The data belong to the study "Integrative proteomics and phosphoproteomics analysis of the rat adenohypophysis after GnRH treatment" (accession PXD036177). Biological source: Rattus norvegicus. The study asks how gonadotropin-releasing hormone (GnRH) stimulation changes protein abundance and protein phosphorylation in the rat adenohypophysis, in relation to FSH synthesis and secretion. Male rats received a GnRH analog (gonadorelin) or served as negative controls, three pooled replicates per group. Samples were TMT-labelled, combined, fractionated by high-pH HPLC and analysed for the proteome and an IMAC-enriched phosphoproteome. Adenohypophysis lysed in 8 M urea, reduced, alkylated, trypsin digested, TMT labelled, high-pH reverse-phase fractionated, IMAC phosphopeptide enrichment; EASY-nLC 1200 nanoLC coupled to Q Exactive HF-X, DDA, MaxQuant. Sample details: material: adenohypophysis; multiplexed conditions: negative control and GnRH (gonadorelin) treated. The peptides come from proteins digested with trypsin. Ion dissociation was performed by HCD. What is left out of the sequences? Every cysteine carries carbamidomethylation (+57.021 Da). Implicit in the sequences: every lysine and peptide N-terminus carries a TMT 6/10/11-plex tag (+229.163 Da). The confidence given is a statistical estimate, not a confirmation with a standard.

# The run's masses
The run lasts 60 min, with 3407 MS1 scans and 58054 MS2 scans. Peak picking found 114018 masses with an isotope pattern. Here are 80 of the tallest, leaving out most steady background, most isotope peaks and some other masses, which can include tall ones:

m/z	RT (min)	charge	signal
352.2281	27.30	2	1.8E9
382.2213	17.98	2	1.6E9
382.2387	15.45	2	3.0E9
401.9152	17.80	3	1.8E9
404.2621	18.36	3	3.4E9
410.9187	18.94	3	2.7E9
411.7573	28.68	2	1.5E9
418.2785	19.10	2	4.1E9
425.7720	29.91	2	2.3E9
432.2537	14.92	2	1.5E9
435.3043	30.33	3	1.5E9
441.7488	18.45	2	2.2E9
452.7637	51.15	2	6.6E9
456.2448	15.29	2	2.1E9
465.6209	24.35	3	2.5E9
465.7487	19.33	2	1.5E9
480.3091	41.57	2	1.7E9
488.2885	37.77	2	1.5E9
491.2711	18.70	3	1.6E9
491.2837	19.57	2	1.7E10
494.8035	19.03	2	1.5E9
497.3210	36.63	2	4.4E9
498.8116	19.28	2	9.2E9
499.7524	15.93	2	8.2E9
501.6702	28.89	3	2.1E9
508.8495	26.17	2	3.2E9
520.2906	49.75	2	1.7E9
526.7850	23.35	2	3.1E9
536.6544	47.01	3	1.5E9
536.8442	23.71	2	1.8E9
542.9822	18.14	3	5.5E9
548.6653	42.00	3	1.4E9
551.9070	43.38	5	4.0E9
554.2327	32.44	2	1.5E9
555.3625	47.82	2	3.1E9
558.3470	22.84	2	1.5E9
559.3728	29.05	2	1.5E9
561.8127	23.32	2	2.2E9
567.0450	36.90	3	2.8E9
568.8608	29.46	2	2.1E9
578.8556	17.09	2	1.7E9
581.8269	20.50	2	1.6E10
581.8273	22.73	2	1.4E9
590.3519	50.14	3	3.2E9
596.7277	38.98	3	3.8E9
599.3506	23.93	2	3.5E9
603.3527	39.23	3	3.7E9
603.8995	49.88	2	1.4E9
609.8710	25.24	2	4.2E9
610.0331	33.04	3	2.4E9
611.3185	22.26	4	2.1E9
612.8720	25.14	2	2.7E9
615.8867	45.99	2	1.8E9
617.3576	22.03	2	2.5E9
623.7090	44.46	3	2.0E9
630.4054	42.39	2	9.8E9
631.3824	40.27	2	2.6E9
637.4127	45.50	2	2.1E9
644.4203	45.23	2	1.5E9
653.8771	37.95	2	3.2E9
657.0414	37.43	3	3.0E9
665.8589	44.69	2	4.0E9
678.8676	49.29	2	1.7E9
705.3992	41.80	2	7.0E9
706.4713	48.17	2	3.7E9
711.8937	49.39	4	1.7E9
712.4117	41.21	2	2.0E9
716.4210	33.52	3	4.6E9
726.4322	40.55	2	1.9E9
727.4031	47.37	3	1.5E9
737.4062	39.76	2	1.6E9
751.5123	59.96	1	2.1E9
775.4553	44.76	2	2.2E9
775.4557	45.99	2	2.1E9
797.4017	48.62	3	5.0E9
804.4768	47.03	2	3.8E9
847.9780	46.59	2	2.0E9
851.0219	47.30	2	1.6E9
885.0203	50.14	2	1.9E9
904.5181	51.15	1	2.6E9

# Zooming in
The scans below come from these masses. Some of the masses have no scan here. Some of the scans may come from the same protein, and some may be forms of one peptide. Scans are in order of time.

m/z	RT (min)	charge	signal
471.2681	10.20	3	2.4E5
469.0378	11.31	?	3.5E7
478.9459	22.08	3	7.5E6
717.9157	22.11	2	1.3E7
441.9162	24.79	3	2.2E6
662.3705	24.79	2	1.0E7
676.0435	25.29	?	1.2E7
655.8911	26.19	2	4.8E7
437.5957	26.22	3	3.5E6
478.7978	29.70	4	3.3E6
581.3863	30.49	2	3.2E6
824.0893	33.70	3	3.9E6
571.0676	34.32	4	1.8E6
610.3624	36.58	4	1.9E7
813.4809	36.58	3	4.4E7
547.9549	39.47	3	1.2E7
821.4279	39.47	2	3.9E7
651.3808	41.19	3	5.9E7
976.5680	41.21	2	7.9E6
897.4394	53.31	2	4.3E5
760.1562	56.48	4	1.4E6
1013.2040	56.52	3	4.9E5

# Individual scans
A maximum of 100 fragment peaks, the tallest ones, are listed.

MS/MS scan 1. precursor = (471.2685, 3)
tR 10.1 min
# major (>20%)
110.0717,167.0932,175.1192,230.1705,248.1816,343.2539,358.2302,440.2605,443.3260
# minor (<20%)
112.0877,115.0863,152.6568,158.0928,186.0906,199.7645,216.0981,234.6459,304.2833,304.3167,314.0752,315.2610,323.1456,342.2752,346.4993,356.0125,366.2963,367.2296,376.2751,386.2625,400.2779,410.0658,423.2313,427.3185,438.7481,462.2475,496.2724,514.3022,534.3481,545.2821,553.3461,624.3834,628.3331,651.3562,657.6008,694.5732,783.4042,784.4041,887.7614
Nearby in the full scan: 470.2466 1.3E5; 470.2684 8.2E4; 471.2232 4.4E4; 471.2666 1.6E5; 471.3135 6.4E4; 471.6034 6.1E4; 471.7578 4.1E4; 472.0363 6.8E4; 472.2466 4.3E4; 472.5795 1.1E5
Proposed peptide: HFHHALPPAR, high, 99%
Source protein: Neurosecretory protein VGF (Vgf, P20156)
Ions assigned: 110.0717 -> imm. H, 175.1192 -> y1+, 230.1705 -> whole tag, 440.2605 -> y4+, 651.3562 -> b3+, 112.0877 -> imm. R-NH3, 158.0928 -> y1-NH3+, 624.3834 -> y6+, 553.3461 -> y5+, 367.2296 -> b1+, 423.2313 -> y4-NH3+, 514.3022 -> b2+

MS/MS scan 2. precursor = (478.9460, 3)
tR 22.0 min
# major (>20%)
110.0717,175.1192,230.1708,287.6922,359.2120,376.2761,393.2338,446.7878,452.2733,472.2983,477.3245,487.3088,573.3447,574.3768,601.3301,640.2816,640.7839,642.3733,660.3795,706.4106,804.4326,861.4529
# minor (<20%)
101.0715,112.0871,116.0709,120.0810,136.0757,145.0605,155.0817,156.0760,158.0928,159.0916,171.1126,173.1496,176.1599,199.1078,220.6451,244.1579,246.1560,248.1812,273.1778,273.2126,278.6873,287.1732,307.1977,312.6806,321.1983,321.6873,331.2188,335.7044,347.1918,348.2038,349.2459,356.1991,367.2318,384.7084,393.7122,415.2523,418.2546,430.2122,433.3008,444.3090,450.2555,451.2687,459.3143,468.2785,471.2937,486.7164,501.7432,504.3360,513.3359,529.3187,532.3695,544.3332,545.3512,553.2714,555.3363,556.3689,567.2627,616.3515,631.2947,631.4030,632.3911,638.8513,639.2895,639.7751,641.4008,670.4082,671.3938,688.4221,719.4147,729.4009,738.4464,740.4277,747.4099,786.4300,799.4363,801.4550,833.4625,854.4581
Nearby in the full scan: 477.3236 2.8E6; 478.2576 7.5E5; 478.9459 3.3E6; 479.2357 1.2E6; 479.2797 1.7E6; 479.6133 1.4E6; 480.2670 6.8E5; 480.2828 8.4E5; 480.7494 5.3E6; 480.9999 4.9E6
Proposed peptide: ELTSSGGPTK, high, 99%
Source protein: Nucleoporin SEH1 (rCG_46902, A6IXW2)
Ions assigned: 376.2761 -> y1+, 477.3245 -> y2+, 287.6922 -> y3++, 230.1708 -> whole tag, 574.3768 -> y3+, 472.2983 -> b2+, 573.3447 -> b3+, 861.4529 -> b7+, 660.3795 -> b4+, 359.2120 -> b1+, 804.4326 -> b6+, 642.3733 -> b4-H2O+, 307.1977 -> y4-H2O++, 747.4099 -> b5+, 555.3363 -> b3-H2O+, 688.4221 -> y5+, 631.4030 -> y4+, 171.1126 -> PT-CO internal, 556.3689 -> y3-H2O+, 729.4009 -> b5-H2O+, 459.3143 -> y2-H2O+, 335.7044 -> y5-H2O++, 155.0817 -> GP internal, 719.4147 -> a5+, 278.6873 -> y3-H2O++, 199.1078 -> PT internal, 545.3512 -> a3+, 331.2188 -> a1+, 671.3938 -> y5-NH3+, 833.4625 -> a7+, 145.0605 -> SG internal, 670.4082 -> y5-H2O+

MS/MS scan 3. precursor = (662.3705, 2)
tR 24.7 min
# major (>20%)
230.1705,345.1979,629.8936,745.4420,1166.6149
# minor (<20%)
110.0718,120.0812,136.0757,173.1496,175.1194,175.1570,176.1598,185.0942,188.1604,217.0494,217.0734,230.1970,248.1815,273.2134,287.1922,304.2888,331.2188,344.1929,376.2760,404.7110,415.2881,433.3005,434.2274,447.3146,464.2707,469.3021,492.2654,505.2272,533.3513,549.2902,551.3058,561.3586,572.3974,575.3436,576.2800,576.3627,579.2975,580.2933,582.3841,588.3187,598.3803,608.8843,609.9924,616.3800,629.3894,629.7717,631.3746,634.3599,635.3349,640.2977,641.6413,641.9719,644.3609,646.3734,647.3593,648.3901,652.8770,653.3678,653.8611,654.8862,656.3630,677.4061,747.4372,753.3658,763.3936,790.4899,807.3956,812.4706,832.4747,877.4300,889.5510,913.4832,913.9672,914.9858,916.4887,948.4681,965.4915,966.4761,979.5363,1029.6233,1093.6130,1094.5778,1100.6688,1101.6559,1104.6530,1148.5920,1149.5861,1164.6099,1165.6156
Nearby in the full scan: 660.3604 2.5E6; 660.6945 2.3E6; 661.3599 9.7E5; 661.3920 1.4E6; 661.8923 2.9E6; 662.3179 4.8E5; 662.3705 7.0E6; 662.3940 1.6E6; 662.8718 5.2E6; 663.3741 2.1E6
Proposed peptide: DFSPSNAK, high, 99%
Source protein: Neurosecretory protein VGF (Vgf, P20156)
Ions assigned: 230.1705 -> whole tag, 345.1979 -> b1+, 745.4420 -> y5+, 376.2760 -> y1+, 579.2975 -> b3+, 653.8611 -> precursor-NH3++, 832.4747 -> y6+, 653.3678 -> precursor-H2O++, 492.2654 -> b2+, 447.3146 -> y2+, 979.5363 -> y7+, 551.3058 -> a3+, 464.2707 -> a2+, 877.4300 -> b6+, 948.4681 -> b7+, 561.3586 -> y3+, 763.3936 -> b5+, 648.3901 -> y4+, 120.0812 -> imm. F

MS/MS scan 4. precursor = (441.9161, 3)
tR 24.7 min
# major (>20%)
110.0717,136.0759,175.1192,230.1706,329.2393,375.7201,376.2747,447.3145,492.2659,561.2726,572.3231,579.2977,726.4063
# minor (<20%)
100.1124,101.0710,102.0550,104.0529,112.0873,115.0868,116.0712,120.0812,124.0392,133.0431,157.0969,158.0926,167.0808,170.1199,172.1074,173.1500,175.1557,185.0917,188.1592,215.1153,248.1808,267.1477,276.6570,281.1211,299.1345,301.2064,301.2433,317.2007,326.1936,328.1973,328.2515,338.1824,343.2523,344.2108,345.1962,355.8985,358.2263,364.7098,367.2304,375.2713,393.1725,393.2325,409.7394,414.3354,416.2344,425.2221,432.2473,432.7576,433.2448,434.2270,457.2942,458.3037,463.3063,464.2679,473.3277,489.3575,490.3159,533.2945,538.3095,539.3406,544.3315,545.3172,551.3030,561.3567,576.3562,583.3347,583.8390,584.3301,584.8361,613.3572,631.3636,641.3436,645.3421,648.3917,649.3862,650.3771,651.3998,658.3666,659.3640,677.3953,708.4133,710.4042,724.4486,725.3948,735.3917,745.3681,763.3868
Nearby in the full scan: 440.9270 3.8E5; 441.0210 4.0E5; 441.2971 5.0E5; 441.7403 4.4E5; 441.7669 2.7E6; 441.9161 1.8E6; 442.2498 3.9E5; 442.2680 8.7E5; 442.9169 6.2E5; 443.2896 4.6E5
The same neutral mass as scan 3, in a different charge state and at about the same time. Shared peaks include that scan's b1+, b2+, b3+, b5+, y1+, y2+, y3+ and y4+.
Proposed peptide: DFSPSNAK, high, 99%
Source protein: Neurosecretory protein VGF (Vgf, P20156)
Ions assigned: 376.2747 -> y1+, 230.1706 -> whole tag, 579.2977 -> b3+, 447.3145 -> y2+, 492.2659 -> b2+, 345.1962 -> b1+, 561.3567 -> y3+, 551.3030 -> a3+, 631.3636 -> y4-NH3+, 120.0812 -> imm. F, 544.3315 -> y3-NH3+, 648.3917 -> y4+, 763.3868 -> b5+, 745.3681 -> b5-H2O+, 464.2679 -> a2+, 317.2007 -> a1+, 299.1345 -> PSN internal, 364.7098 -> y5-NH3++, 735.3917 -> a5+

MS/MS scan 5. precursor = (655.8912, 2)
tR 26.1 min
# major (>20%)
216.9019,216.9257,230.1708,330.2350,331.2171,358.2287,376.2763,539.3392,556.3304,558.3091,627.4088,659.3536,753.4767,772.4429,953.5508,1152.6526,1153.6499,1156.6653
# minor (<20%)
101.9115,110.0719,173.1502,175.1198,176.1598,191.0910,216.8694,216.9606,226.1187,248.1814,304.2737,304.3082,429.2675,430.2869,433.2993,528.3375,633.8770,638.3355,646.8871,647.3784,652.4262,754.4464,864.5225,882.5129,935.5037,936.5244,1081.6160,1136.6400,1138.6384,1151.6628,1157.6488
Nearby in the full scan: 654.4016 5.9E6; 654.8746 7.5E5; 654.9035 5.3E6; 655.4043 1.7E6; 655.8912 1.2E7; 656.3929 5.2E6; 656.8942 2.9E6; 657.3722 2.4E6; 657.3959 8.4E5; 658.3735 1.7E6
Proposed peptide: QAETLYK, high, 99%
Source protein: Kinesin light chain 1 (Klc1, P37285)
Ions assigned: 230.1708 -> whole tag, 358.2287 -> b1+, 953.5508 -> y6+, 376.2763 -> y1+, 558.3091 -> b3+, 539.3392 -> y2+, 753.4767 -> y4+, 330.2350 -> a1+, 659.3536 -> b4+, 772.4429 -> b5+, 935.5037 -> b6+, 647.3784 -> precursor-NH3++, 429.2675 -> b2+, 652.4262 -> y3+, 646.8871 -> precursor-H2O++, 882.5129 -> y5+, 936.5244 -> y6-NH3+

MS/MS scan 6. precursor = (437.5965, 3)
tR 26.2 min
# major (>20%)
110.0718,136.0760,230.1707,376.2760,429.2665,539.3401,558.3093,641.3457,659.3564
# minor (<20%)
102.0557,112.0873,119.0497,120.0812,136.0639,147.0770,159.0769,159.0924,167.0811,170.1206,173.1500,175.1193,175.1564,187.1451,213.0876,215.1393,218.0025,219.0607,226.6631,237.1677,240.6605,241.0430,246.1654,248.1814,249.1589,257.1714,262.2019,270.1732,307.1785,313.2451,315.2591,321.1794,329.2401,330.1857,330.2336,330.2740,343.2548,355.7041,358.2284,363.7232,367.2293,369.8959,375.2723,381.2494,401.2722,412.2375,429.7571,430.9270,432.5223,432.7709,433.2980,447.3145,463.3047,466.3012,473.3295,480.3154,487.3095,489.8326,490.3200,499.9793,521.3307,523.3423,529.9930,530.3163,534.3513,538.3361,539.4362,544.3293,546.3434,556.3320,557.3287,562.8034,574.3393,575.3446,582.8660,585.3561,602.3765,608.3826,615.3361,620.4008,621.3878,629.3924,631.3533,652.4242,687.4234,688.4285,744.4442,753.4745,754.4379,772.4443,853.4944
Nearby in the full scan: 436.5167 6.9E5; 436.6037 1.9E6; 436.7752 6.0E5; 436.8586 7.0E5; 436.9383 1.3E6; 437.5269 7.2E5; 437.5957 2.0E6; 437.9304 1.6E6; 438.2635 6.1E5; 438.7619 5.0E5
The same neutral mass as scan 5, in a different charge state and at about the same time. Shared peaks include scan 5's b2+, b3+, b4+, b5+, y1+, y2+, y3+ and y4+.
Proposed peptide: QAETLYK, high, 99%
Source protein: Kinesin light chain 1 (Klc1, P37285)
Ions assigned: 376.2760 -> y1+, 539.3401 -> y2+, 136.0760 -> imm. Y, 230.1707 -> whole tag, 659.3564 -> b4+, 558.3093 -> b3+, 641.3457 -> b4-H2O+, 429.2665 -> b2+, 358.2284 -> b1+, 102.0557 -> imm. E, 772.4443 -> b5+, 652.4242 -> y3+, 187.1451 -> TL-CO internal, 530.3163 -> a3+, 270.1732 -> y2++, 754.4379 -> b5-H2O+, 744.4442 -> a5+, 753.4745 -> y4+, 401.2722 -> a2+, 330.2336 -> a1+, 412.2375 -> b2-NH3+, 521.3307 -> y2-H2O+, 215.1393 -> TL internal

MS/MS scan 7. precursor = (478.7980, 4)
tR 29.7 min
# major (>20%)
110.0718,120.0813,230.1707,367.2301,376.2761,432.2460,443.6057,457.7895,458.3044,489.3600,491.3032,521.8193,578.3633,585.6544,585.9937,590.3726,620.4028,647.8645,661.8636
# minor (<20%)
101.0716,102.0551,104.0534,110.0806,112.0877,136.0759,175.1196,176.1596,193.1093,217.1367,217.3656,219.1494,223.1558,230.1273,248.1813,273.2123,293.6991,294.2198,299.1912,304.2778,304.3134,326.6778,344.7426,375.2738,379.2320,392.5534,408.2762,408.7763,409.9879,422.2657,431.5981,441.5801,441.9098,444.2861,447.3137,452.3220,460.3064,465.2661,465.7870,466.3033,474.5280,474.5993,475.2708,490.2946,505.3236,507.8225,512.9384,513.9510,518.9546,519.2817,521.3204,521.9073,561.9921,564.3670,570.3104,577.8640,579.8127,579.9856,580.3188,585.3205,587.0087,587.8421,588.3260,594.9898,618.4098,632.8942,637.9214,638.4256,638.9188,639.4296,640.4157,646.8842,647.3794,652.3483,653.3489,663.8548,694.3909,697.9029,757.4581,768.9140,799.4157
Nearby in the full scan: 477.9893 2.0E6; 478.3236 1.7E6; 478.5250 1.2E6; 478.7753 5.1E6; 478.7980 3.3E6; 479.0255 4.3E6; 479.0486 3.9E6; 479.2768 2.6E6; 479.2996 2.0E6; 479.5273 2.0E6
Proposed peptide: KTPEQLHMLK, high, 99%
Source protein: Zinc fingers and homeoboxes protein 1 (Zhx1, Q8R515)
Ions assigned: 110.0718 -> imm. H, 376.2761 -> y1+, 521.8193 -> b5++, 489.3600 -> y2+, 578.3633 -> b6++, 620.4028 -> y3+, 230.1707 -> whole tag, 457.7895 -> b4++, 379.2320 -> y4++, 431.5981 -> b7+++, 757.4581 -> y4+, 104.0534 -> imm. M, 646.8842 -> b7++, 475.2708 -> b8+++, 344.7426 -> b2++, 101.0716 -> imm. Q, 294.2198 -> b1++, 102.0551 -> imm. E

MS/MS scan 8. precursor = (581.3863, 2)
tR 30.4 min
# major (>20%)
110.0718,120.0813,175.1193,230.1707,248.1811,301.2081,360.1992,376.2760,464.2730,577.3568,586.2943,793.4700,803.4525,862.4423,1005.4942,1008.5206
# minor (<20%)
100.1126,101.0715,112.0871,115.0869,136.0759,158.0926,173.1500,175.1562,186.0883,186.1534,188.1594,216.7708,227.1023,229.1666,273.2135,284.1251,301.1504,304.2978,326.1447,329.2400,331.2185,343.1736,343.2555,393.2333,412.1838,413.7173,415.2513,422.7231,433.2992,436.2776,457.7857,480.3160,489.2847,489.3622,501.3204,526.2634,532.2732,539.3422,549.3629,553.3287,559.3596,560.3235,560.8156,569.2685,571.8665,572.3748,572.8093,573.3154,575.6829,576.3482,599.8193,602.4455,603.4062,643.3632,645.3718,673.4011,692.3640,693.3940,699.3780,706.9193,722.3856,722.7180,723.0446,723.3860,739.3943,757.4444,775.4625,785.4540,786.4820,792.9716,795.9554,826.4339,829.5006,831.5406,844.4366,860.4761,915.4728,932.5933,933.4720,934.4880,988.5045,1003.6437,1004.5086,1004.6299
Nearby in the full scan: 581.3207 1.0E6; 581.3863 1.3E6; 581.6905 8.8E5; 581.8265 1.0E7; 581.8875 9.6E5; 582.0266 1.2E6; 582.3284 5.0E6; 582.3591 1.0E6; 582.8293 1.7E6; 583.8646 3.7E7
Proposed peptide: TGTAILK, fairly high, 90%
Source protein: Zinc fingers and homeoboxes protein 1 (Zhx1, Q8R515)
Ions assigned: 230.1707 -> whole tag, 376.2760 -> y1+, 489.3622 -> y2+, 331.2185 -> b1+, 572.3748 -> precursor-H2O++, 560.3235 -> b4+, 786.4820 -> b6+, 673.4011 -> b5+, 831.5406 -> y6+, 602.4455 -> y3+, 489.2847 -> b3+
Probable co-eluting peptide: AYIPEGQR/2 at m/z 581.83, with 175.1193 -> y1+, 360.1992 -> y3+, 464.2730 -> b2+, 577.3568 -> b3+, 586.2943 -> y5+, 699.3780 -> y6+, 803.4525 -> b5+, 860.4761 -> b6+, 862.4423 -> y7+

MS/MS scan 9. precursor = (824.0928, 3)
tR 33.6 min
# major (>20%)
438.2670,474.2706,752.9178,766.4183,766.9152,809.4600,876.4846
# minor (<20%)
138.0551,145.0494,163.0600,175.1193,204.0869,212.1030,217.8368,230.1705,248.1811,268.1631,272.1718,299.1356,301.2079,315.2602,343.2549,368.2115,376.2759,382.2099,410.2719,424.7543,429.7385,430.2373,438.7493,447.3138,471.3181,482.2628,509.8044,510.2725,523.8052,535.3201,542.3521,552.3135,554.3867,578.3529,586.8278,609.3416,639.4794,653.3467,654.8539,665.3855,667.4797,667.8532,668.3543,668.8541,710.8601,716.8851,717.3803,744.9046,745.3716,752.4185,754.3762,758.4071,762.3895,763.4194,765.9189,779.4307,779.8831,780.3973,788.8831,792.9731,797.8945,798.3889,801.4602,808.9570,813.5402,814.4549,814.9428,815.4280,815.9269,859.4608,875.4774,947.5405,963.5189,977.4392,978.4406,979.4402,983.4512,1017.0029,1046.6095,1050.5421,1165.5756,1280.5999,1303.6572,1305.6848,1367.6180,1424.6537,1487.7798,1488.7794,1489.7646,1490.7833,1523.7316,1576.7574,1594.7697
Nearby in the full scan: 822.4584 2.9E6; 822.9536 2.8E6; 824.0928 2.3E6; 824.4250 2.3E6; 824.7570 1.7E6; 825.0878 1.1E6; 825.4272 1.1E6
Proposed peptide: AHPPMIAVGSDDSSPNSMAK, high, 99%
Source protein: Nucleoporin SEH1 (rCG_46902, A6IXW2)
Ions assigned: 438.2670 -> b2+, 474.2706 -> b7++, 438.7493 -> b6++, 447.3138 -> y2+, 230.1705 -> whole tag, 376.2759 -> y1+, 382.2099 -> b5++, 665.3855 -> y4+, 578.3529 -> y3+, 710.8601 -> b12++, 947.5405 -> b7+, 523.8052 -> b8++, 1424.6537 -> y12+, 779.4307 -> y5+, 963.5189 -> y7+, 745.3716 -> b13-H2O++, 1046.6095 -> b8+, 1050.5421 -> y8+, 788.8831 -> b14-H2O++, 552.3135 -> b9++, 763.4194 -> b5+, 1165.5756 -> y9+, 510.2725 -> PPMIA internal, 754.3762 -> b13++, 299.1356 -> SPN internal, 653.3467 -> b11++, 301.2079 -> b1+, 1594.7697 -> b14+, 798.3889 -> b14++ isotope, 859.4608 -> y6-NH3+, 268.1631 -> b3++, 1280.5999 -> y10+, 410.2719 -> a2+, 1576.7574 -> b14-H2O+, 482.2628 -> y7++, 797.8945 -> b14++, 430.2373 -> y6-NH3++, 1017.0029 -> y18++, 609.3416 -> PPMIAV internal, 1523.7316 -> y13+, 586.8278 -> b10-H2O++, 535.3201 -> b3+, 1305.6848 -> b11+

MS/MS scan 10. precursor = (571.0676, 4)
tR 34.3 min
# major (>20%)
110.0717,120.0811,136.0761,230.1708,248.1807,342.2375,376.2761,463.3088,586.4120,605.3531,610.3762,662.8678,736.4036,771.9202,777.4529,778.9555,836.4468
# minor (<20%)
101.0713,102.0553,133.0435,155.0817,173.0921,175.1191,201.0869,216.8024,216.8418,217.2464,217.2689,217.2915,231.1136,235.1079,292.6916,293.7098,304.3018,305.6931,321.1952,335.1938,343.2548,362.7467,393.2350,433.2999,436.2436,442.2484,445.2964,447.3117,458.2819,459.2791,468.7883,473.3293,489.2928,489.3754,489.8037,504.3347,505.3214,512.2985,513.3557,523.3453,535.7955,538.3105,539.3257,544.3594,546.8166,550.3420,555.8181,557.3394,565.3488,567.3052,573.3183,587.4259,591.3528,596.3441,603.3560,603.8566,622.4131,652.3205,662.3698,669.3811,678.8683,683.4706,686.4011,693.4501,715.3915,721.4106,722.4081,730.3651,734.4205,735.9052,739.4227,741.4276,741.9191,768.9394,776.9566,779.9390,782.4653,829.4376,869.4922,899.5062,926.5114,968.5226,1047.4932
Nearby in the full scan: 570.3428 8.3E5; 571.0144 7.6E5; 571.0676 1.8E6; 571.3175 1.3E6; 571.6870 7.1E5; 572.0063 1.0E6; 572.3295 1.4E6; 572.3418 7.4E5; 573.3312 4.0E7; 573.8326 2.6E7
Proposed peptide: KHPDSSVN(deam)FAEFSK, high, 99%
Source protein: High mobility group protein B2 (Hmgb2, P52925)
Ions assigned: 376.2761 -> y1+, 120.0811 -> imm. F, 463.3088 -> y2+, 662.8678 -> b8++, 230.1708 -> whole tag, 110.0717 -> imm. H, 610.3762 -> y3+, 736.4036 -> b9++, 605.3531 -> b7++, 771.9202 -> b10++, 836.4468 -> b11++, 468.7883 -> b4++, 102.0553 -> imm. E, 555.8181 -> b6++, 739.4227 -> y4+, 235.1079 -> FS internal, 201.0869 -> AE internal, 546.8166 -> b6-H2O++, 442.2484 -> b8+++, 362.7467 -> b2++, 305.6931 -> y3++, 596.3441 -> b7-H2O++, 512.2985 -> b5++, 721.4106 -> y4-H2O+, 587.4259 -> b1+, 173.0921 -> AE-CO internal, 445.2964 -> y2-H2O+

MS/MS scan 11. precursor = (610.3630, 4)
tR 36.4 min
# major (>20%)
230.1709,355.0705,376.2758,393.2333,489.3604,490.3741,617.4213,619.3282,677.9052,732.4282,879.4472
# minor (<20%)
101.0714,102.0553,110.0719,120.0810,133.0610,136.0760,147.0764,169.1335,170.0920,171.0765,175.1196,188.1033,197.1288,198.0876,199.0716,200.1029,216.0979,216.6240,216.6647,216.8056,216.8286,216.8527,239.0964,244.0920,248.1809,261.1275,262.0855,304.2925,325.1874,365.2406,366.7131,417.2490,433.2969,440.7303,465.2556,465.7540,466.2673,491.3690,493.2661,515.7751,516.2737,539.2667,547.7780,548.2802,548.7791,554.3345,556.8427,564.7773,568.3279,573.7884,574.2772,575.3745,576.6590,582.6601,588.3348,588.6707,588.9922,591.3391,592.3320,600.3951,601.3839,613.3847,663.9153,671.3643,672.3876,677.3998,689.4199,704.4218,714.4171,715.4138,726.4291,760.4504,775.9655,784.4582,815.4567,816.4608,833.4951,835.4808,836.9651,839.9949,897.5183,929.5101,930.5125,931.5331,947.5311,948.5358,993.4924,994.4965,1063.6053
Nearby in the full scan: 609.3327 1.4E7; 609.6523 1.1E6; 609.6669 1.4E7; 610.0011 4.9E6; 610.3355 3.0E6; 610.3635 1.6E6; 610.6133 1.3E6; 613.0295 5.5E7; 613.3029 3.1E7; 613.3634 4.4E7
Proposed peptide: EKLPGELEPVQAAQNK, high, 99%
Source protein: Eukaryotic translation initiation factor 3 subunit G (Eif3g, Q5RK09)
Ions assigned: 376.2758 -> y1+, 677.9052 -> b8++, 230.1709 -> whole tag, 101.0714 -> imm. Q, 775.9655 -> b10++, 556.8427 -> b6++, 613.3847 -> b7++, 689.4199 -> y4+, 726.4291 -> b9++, 760.4504 -> y5+, 839.9949 -> b11++, 672.3876 -> y4-NH3+, 102.0553 -> imm. E

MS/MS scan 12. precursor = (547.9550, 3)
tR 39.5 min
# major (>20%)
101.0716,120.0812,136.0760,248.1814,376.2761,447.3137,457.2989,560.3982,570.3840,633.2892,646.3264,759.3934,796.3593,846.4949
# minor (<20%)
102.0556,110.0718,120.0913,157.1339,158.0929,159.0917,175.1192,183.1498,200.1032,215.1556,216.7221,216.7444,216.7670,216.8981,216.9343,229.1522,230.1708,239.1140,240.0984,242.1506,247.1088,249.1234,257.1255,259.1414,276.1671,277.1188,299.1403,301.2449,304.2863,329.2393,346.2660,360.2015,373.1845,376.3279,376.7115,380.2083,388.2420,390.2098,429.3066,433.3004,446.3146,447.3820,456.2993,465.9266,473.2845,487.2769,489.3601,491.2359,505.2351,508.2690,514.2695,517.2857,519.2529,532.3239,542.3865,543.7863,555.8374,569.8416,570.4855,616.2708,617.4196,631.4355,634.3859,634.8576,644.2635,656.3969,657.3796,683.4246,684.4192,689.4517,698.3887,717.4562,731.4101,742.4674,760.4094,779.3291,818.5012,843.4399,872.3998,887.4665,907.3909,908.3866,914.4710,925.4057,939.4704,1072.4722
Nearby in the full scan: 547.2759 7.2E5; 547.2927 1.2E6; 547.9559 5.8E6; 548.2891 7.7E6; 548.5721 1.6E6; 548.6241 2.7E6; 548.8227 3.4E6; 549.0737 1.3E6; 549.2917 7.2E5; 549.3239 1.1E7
Proposed peptide: VQIFEYNENTR, high, 99%
Source protein: Nucleoporin SEH1 (rCG_46902, A6IXW2)
Ions assigned: 120.0812 -> imm. F, 457.2989 -> b2+, 570.3840 -> b3+, 136.0760 -> imm. Y, 796.3593 -> y6+, 846.4949 -> b5+, 101.0716 -> imm. Q, 925.4057 -> y7+, 175.1192 -> y1+, 230.1708 -> whole tag, 102.0556 -> imm. E, 717.4562 -> b4+, 542.3865 -> a3+, 329.2393 -> b1+, 390.2098 -> y3+, 519.2529 -> y4+, 908.3866 -> y7-H2O+ isotope, 277.1188 -> FE internal, 907.3909 -> y7-H2O+, 1072.4722 -> y8+, 158.0929 -> y1-NH3+, 616.2708 -> y5-NH3+, 242.1506 -> QI internal, 276.1671 -> y2+, 373.1845 -> y3-NH3+, 779.3291 -> y6-NH3+, 249.1234 -> FE-CO internal, 301.2449 -> a1+, 689.4517 -> a4+, 259.1414 -> y2-NH3+, 429.3066 -> a2+, 818.5012 -> a5+

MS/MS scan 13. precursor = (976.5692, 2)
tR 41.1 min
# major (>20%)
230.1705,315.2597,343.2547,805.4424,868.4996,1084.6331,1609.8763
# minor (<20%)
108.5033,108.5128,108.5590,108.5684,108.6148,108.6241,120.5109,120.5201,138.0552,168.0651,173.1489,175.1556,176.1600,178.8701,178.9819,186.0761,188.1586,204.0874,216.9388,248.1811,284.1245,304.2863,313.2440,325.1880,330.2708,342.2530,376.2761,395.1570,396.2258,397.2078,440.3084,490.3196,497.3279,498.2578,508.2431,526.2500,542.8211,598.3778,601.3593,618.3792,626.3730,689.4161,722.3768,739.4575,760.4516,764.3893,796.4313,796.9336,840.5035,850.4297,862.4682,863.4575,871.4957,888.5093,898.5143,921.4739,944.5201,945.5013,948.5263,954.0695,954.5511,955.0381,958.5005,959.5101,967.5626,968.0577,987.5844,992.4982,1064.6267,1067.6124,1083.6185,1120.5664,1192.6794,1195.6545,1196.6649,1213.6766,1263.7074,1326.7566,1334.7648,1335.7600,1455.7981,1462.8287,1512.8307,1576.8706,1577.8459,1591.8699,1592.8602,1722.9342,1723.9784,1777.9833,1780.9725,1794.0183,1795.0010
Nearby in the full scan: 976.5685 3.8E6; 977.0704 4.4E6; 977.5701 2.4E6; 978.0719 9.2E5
Against scan 11, the neutral mass is about 486.30 Da lighter. Recurring here: scan 11's y1+, y4+ and y5+.
Proposed peptide: LPGELEPVQAAQNK, high, 99%
Source protein: Eukaryotic translation initiation factor 3 subunit G (Eif3g, Q5RK09)
Ions assigned: 343.2547 -> b1+, 230.1705 -> whole tag, 1084.6331 -> y8+, 1609.8763 -> y13+, 315.2597 -> a1+, 868.4996 -> b6+, 805.4424 -> y13++, 376.2761 -> y1+, 626.3730 -> b4+, 689.4161 -> y4+, 760.4516 -> y5+, 526.2500 -> PGELE internal, 490.3196 -> y2+, 968.0577 -> precursor-NH3++, 618.3792 -> y3+, 888.5093 -> y6+, 739.4575 -> b5+, 967.5626 -> precursor-H2O++, 1213.6766 -> y9+, 284.1245 -> PGE internal, 1326.7566 -> y10+, 397.2078 -> PGEL internal, 1064.6267 -> b8+, 1592.8602 -> y13-NH3+, 1192.6794 -> b9+, 1263.7074 -> b10+, 840.5035 -> a6+, 1067.6124 -> y8-NH3+, 440.3084 -> b2+, 542.8211 -> y8++, 497.3279 -> b3+, 1512.8307 -> y12+, 796.9336 -> y13-NH3++, 1335.7600 -> b11+ isotope, 987.5844 -> y7+, 1334.7648 -> b11+, 325.1880 -> PVQ internal, 1576.8706 -> b13+, 598.3778 -> a4+, 1455.7981 -> y11+, 796.4313 -> y13-H2O++, 396.2258 -> PVQA internal, 1591.8699 -> y13-H2O+

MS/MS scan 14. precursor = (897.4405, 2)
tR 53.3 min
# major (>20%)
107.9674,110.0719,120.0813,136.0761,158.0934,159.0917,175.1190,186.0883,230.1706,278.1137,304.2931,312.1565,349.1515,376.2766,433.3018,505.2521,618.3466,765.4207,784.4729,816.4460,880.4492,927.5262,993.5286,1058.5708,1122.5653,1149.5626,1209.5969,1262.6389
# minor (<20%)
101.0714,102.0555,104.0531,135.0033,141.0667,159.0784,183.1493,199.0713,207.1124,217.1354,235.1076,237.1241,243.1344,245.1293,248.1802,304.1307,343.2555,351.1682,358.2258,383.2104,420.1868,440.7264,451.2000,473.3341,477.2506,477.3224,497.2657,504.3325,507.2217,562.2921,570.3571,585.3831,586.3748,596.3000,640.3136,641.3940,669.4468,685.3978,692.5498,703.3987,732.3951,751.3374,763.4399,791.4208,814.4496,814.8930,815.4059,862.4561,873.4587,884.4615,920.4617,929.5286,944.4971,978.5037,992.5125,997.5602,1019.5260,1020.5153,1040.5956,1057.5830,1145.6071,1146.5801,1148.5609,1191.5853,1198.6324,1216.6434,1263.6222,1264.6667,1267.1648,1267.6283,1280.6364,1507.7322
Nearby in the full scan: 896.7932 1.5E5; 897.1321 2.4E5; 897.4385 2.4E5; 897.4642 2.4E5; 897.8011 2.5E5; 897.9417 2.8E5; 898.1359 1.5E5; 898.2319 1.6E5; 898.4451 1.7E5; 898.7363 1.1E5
Proposed peptide: QM(ox)LFDLESAYNAF, high, 99%
Source protein: Vacuolar protein sorting-associated protein 28 homolog (Vps28, B5DEN9)
Ions assigned: 880.4492 -> b5+, 136.0761 -> imm. Y, 230.1706 -> whole tag, 993.5286 -> b6+, 120.0813 -> imm. F, 765.4207 -> b4+, 1262.6389 -> b9-H2O+, 618.3466 -> b3+, 816.4460 -> b5-CH4SO+, 1058.5708 -> b7-CH4SO+, 1122.5653 -> b7+, 349.1515 -> AYN internal, 1209.5969 -> b8+, 102.0555 -> imm. E, 1280.6364 -> b9+, 1263.6222 -> b9-NH3+, 1145.6071 -> b8-CH4SO+, 1216.6434 -> b9-CH4SO+, 1191.5853 -> b8-H2O+, 929.5286 -> b6-CH4SO+, 237.1241 -> y2+, 358.2258 -> b1+, 351.1682 -> y3+, 101.0714 -> imm. Q, 420.1868 -> AYNA internal, 104.0531 -> imm. M

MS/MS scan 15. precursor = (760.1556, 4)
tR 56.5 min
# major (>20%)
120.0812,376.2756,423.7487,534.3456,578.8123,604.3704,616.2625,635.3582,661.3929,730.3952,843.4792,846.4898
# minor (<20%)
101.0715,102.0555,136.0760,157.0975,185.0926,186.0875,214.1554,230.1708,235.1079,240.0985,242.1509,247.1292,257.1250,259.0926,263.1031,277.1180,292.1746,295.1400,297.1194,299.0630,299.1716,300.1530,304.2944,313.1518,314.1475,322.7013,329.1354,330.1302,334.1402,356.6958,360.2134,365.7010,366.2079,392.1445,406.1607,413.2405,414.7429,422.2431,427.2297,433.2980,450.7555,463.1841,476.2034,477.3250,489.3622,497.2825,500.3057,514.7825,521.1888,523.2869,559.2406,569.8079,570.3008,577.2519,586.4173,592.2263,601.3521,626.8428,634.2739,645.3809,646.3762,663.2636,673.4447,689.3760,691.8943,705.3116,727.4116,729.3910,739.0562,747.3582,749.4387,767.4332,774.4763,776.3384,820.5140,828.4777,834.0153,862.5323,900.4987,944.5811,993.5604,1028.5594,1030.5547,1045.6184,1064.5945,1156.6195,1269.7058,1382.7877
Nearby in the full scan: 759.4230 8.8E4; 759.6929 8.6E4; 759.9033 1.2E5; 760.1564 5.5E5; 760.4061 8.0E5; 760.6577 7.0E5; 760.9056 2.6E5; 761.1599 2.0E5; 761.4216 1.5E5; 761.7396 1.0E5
Proposed peptide: AAQTELGQQILADFEEAFPSQGTK, high, 99%
Source protein: Vacuolar protein sorting-associated protein 53 homolog (Vps53, A6HGU5)
Ions assigned: 846.4898 -> y6+, 730.3952 -> b5+, 120.0812 -> imm. F, 423.7487 -> y6++, 534.3456 -> y3+, 843.4792 -> b6+, 376.2756 -> y1+, 749.4387 -> y5+, 900.4987 -> b7+, 1028.5594 -> b8+, 1156.6195 -> b9+, 993.5604 -> y7+, 101.0715 -> imm. Q, 828.4777 -> y6-H2O+, 186.0875 -> GQ internal, 477.3250 -> y2+, 1269.7058 -> b10+, 500.3057 -> b3+, 497.2825 -> y7++, 601.3521 -> b4+, 102.0555 -> imm. E, 314.1475 -> GQQ internal, 230.1708 -> whole tag, 277.1180 -> FE internal, 299.1716 -> LGQ internal, 185.0926 -> PS internal, 257.1250 -> QQ internal, 330.1302 -> EEA internal, 645.3809 -> y4-NH3+, 414.7429 -> y6-H2O++, 406.1607 -> FEE internal, 259.0926 -> EE internal, 295.1400 -> PSQ-H2O internal, 1382.7877 -> b11+, 427.2297 -> LGQQ internal, 1064.5945 -> y8+, 521.1888 -> DFEE internal, 322.7013 -> y4-H2O++, 157.0975 -> PS-CO internal, 263.1031 -> DF internal, 313.1518 -> PSQ internal, 392.1445 -> DFE internal, 235.1079 -> DF-CO internal, 413.2405 -> ILAD internal, 463.1841 -> ADFE internal, 242.1509 -> QI internal, 214.1554 -> QI-CO internal, 334.1402 -> ADF internal

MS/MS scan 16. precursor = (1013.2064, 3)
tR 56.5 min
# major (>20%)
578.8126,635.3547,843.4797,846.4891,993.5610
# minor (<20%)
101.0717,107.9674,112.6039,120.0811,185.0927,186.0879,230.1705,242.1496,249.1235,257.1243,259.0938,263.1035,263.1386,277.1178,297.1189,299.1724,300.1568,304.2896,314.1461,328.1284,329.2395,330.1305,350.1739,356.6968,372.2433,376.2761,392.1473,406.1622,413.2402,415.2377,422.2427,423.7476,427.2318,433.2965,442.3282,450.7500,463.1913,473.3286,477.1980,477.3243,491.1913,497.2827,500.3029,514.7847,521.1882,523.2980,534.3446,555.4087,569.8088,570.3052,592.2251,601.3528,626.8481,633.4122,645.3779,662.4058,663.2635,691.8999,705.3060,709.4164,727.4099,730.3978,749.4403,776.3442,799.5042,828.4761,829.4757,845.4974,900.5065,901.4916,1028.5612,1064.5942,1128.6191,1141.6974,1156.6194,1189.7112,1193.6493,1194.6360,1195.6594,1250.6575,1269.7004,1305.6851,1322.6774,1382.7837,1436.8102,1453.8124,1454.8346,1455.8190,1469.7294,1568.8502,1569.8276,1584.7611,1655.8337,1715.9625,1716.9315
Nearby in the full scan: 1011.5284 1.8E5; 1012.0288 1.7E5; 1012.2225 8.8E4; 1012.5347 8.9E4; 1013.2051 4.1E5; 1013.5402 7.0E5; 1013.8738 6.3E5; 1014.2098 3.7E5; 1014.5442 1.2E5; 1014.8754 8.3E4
The same neutral mass as scan 15, at another charge and at about the same time. The peaks in common include that scan's y2+, y3+, y5+, y6+, y6++, y7+, y7++ and y8+.
Proposed peptide: AAQTELGQQILADFEEAFPSQGTK, high, 99%
Source protein: Vacuolar protein sorting-associated protein 53 homolog (Vps53, A6HGU5)
Ions assigned: 846.4891 -> y6+, 993.5610 -> y7+, 843.4797 -> b6+, 534.3446 -> y3+, 1269.7004 -> b10+, 730.3978 -> b5+, 1156.6194 -> b9+, 1028.5612 -> b8+, 1382.7837 -> b11+, 376.2761 -> y1+, 1064.5942 -> y8+, 423.7476 -> y6++, 900.5065 -> b7+, 749.4403 -> y5+, 1568.8502 -> b13+, 1453.8124 -> b12+, 1193.6493 -> y9+, 277.1178 -> FE internal, 314.1461 -> GQQ internal, 120.0811 -> imm. F, 230.1705 -> whole tag, 1322.6774 -> y10+, 406.1622 -> FEE internal, 662.4058 -> y4+, 477.3243 -> y2+, 330.1305 -> EEA internal, 497.2827 -> y7++, 427.2318 -> LGQQ internal, 392.1473 -> DFE internal, 1584.7611 -> y12+, 500.3029 -> b3+, 828.4761 -> y6-H2O+, 259.0938 -> EE internal, 101.0717 -> imm. Q, 257.1243 -> QQ internal, 1469.7294 -> y11+, 477.1980 -> FEEA internal, 300.1568 -> ELG internal, 413.2402 -> ILAD internal, 601.3528 -> b4+, 1655.8337 -> y13+, 521.1882 -> DFEE internal, 645.3779 -> y4-NH3+, 242.1496 -> QI internal, 186.0879 -> GQ internal, 263.1035 -> DF internal, 185.0927 -> PS internal, 299.1724 -> LGQ internal, 372.2433 -> b2+, 1436.8102 -> b12-NH3+, 1128.6191 -> a9+, 415.2377 -> y6-NH3++, 249.1235 -> FE-CO internal

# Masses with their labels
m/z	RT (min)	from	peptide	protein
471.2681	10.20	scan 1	HFHHALPPAR	Vgf
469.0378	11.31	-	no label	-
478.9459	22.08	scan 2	ELTSSGGPTK	Nucleoporin SEH1 (A6IXW2)
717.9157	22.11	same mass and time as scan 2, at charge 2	ELTSSGGPTK	Nucleoporin SEH1 (A6IXW2)
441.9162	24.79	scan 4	DFSPSNAK	Vgf
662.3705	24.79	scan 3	DFSPSNAK	Vgf
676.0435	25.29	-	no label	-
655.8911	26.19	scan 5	QAETLYK	Klc1
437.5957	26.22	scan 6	QAETLYK	Klc1
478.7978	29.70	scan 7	KTPEQLHMLK	Zhx1
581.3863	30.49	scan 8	TGTAILK	Zhx1
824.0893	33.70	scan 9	AHPPMIAVGSDDSSPNSMAK	Nucleoporin SEH1 (A6IXW2)
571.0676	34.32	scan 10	KHPDSSVN(deam)FAEFSK	Hmgb2
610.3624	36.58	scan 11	EKLPGELEPVQAAQNK	Eif3g
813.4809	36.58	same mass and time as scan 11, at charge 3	EKLPGELEPVQAAQNK	Eif3g
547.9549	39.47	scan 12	VQIFEYNENTR	Nucleoporin SEH1 (A6IXW2)
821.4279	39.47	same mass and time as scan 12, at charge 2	VQIFEYNENTR	Nucleoporin SEH1 (A6IXW2)
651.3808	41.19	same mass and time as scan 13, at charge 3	LPGELEPVQAAQNK	Eif3g
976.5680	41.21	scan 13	LPGELEPVQAAQNK	Eif3g
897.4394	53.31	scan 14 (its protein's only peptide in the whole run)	QM(ox)LFDLESAYNAF	Vps28 (rests on one peptide)
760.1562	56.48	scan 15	AAQTELGQQILADFEEAFPSQGTK	Vps53
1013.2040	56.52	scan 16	AAQTELGQQILADFEEAFPSQGTK	Vps53

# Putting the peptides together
- Scans 1, 3 and 4: 2 peptides of Neurosecretory protein VGF (Vgf, P20156). These scans cover residues 171-178 and 567-576 of its 617 residues.
- Scans 2, 9 and 12: 3 peptides of Nucleoporin SEH1 (rCG_46902, A6IXW2). These scans cover residues 618-648 and 697-706 of its 3259 residues.
- Scans 7 and 8: 2 peptides of Zinc fingers and homeoboxes protein 1 (Zhx1, Q8R515). These scans cover residues 667-676 and 780-786 of its 873 residues.
- Scans 11 and 13: 2 peptides of Eukaryotic translation initiation factor 3 subunit G (Eif3g, Q5RK09). These scans cover residues 194-209 of its 320 residues.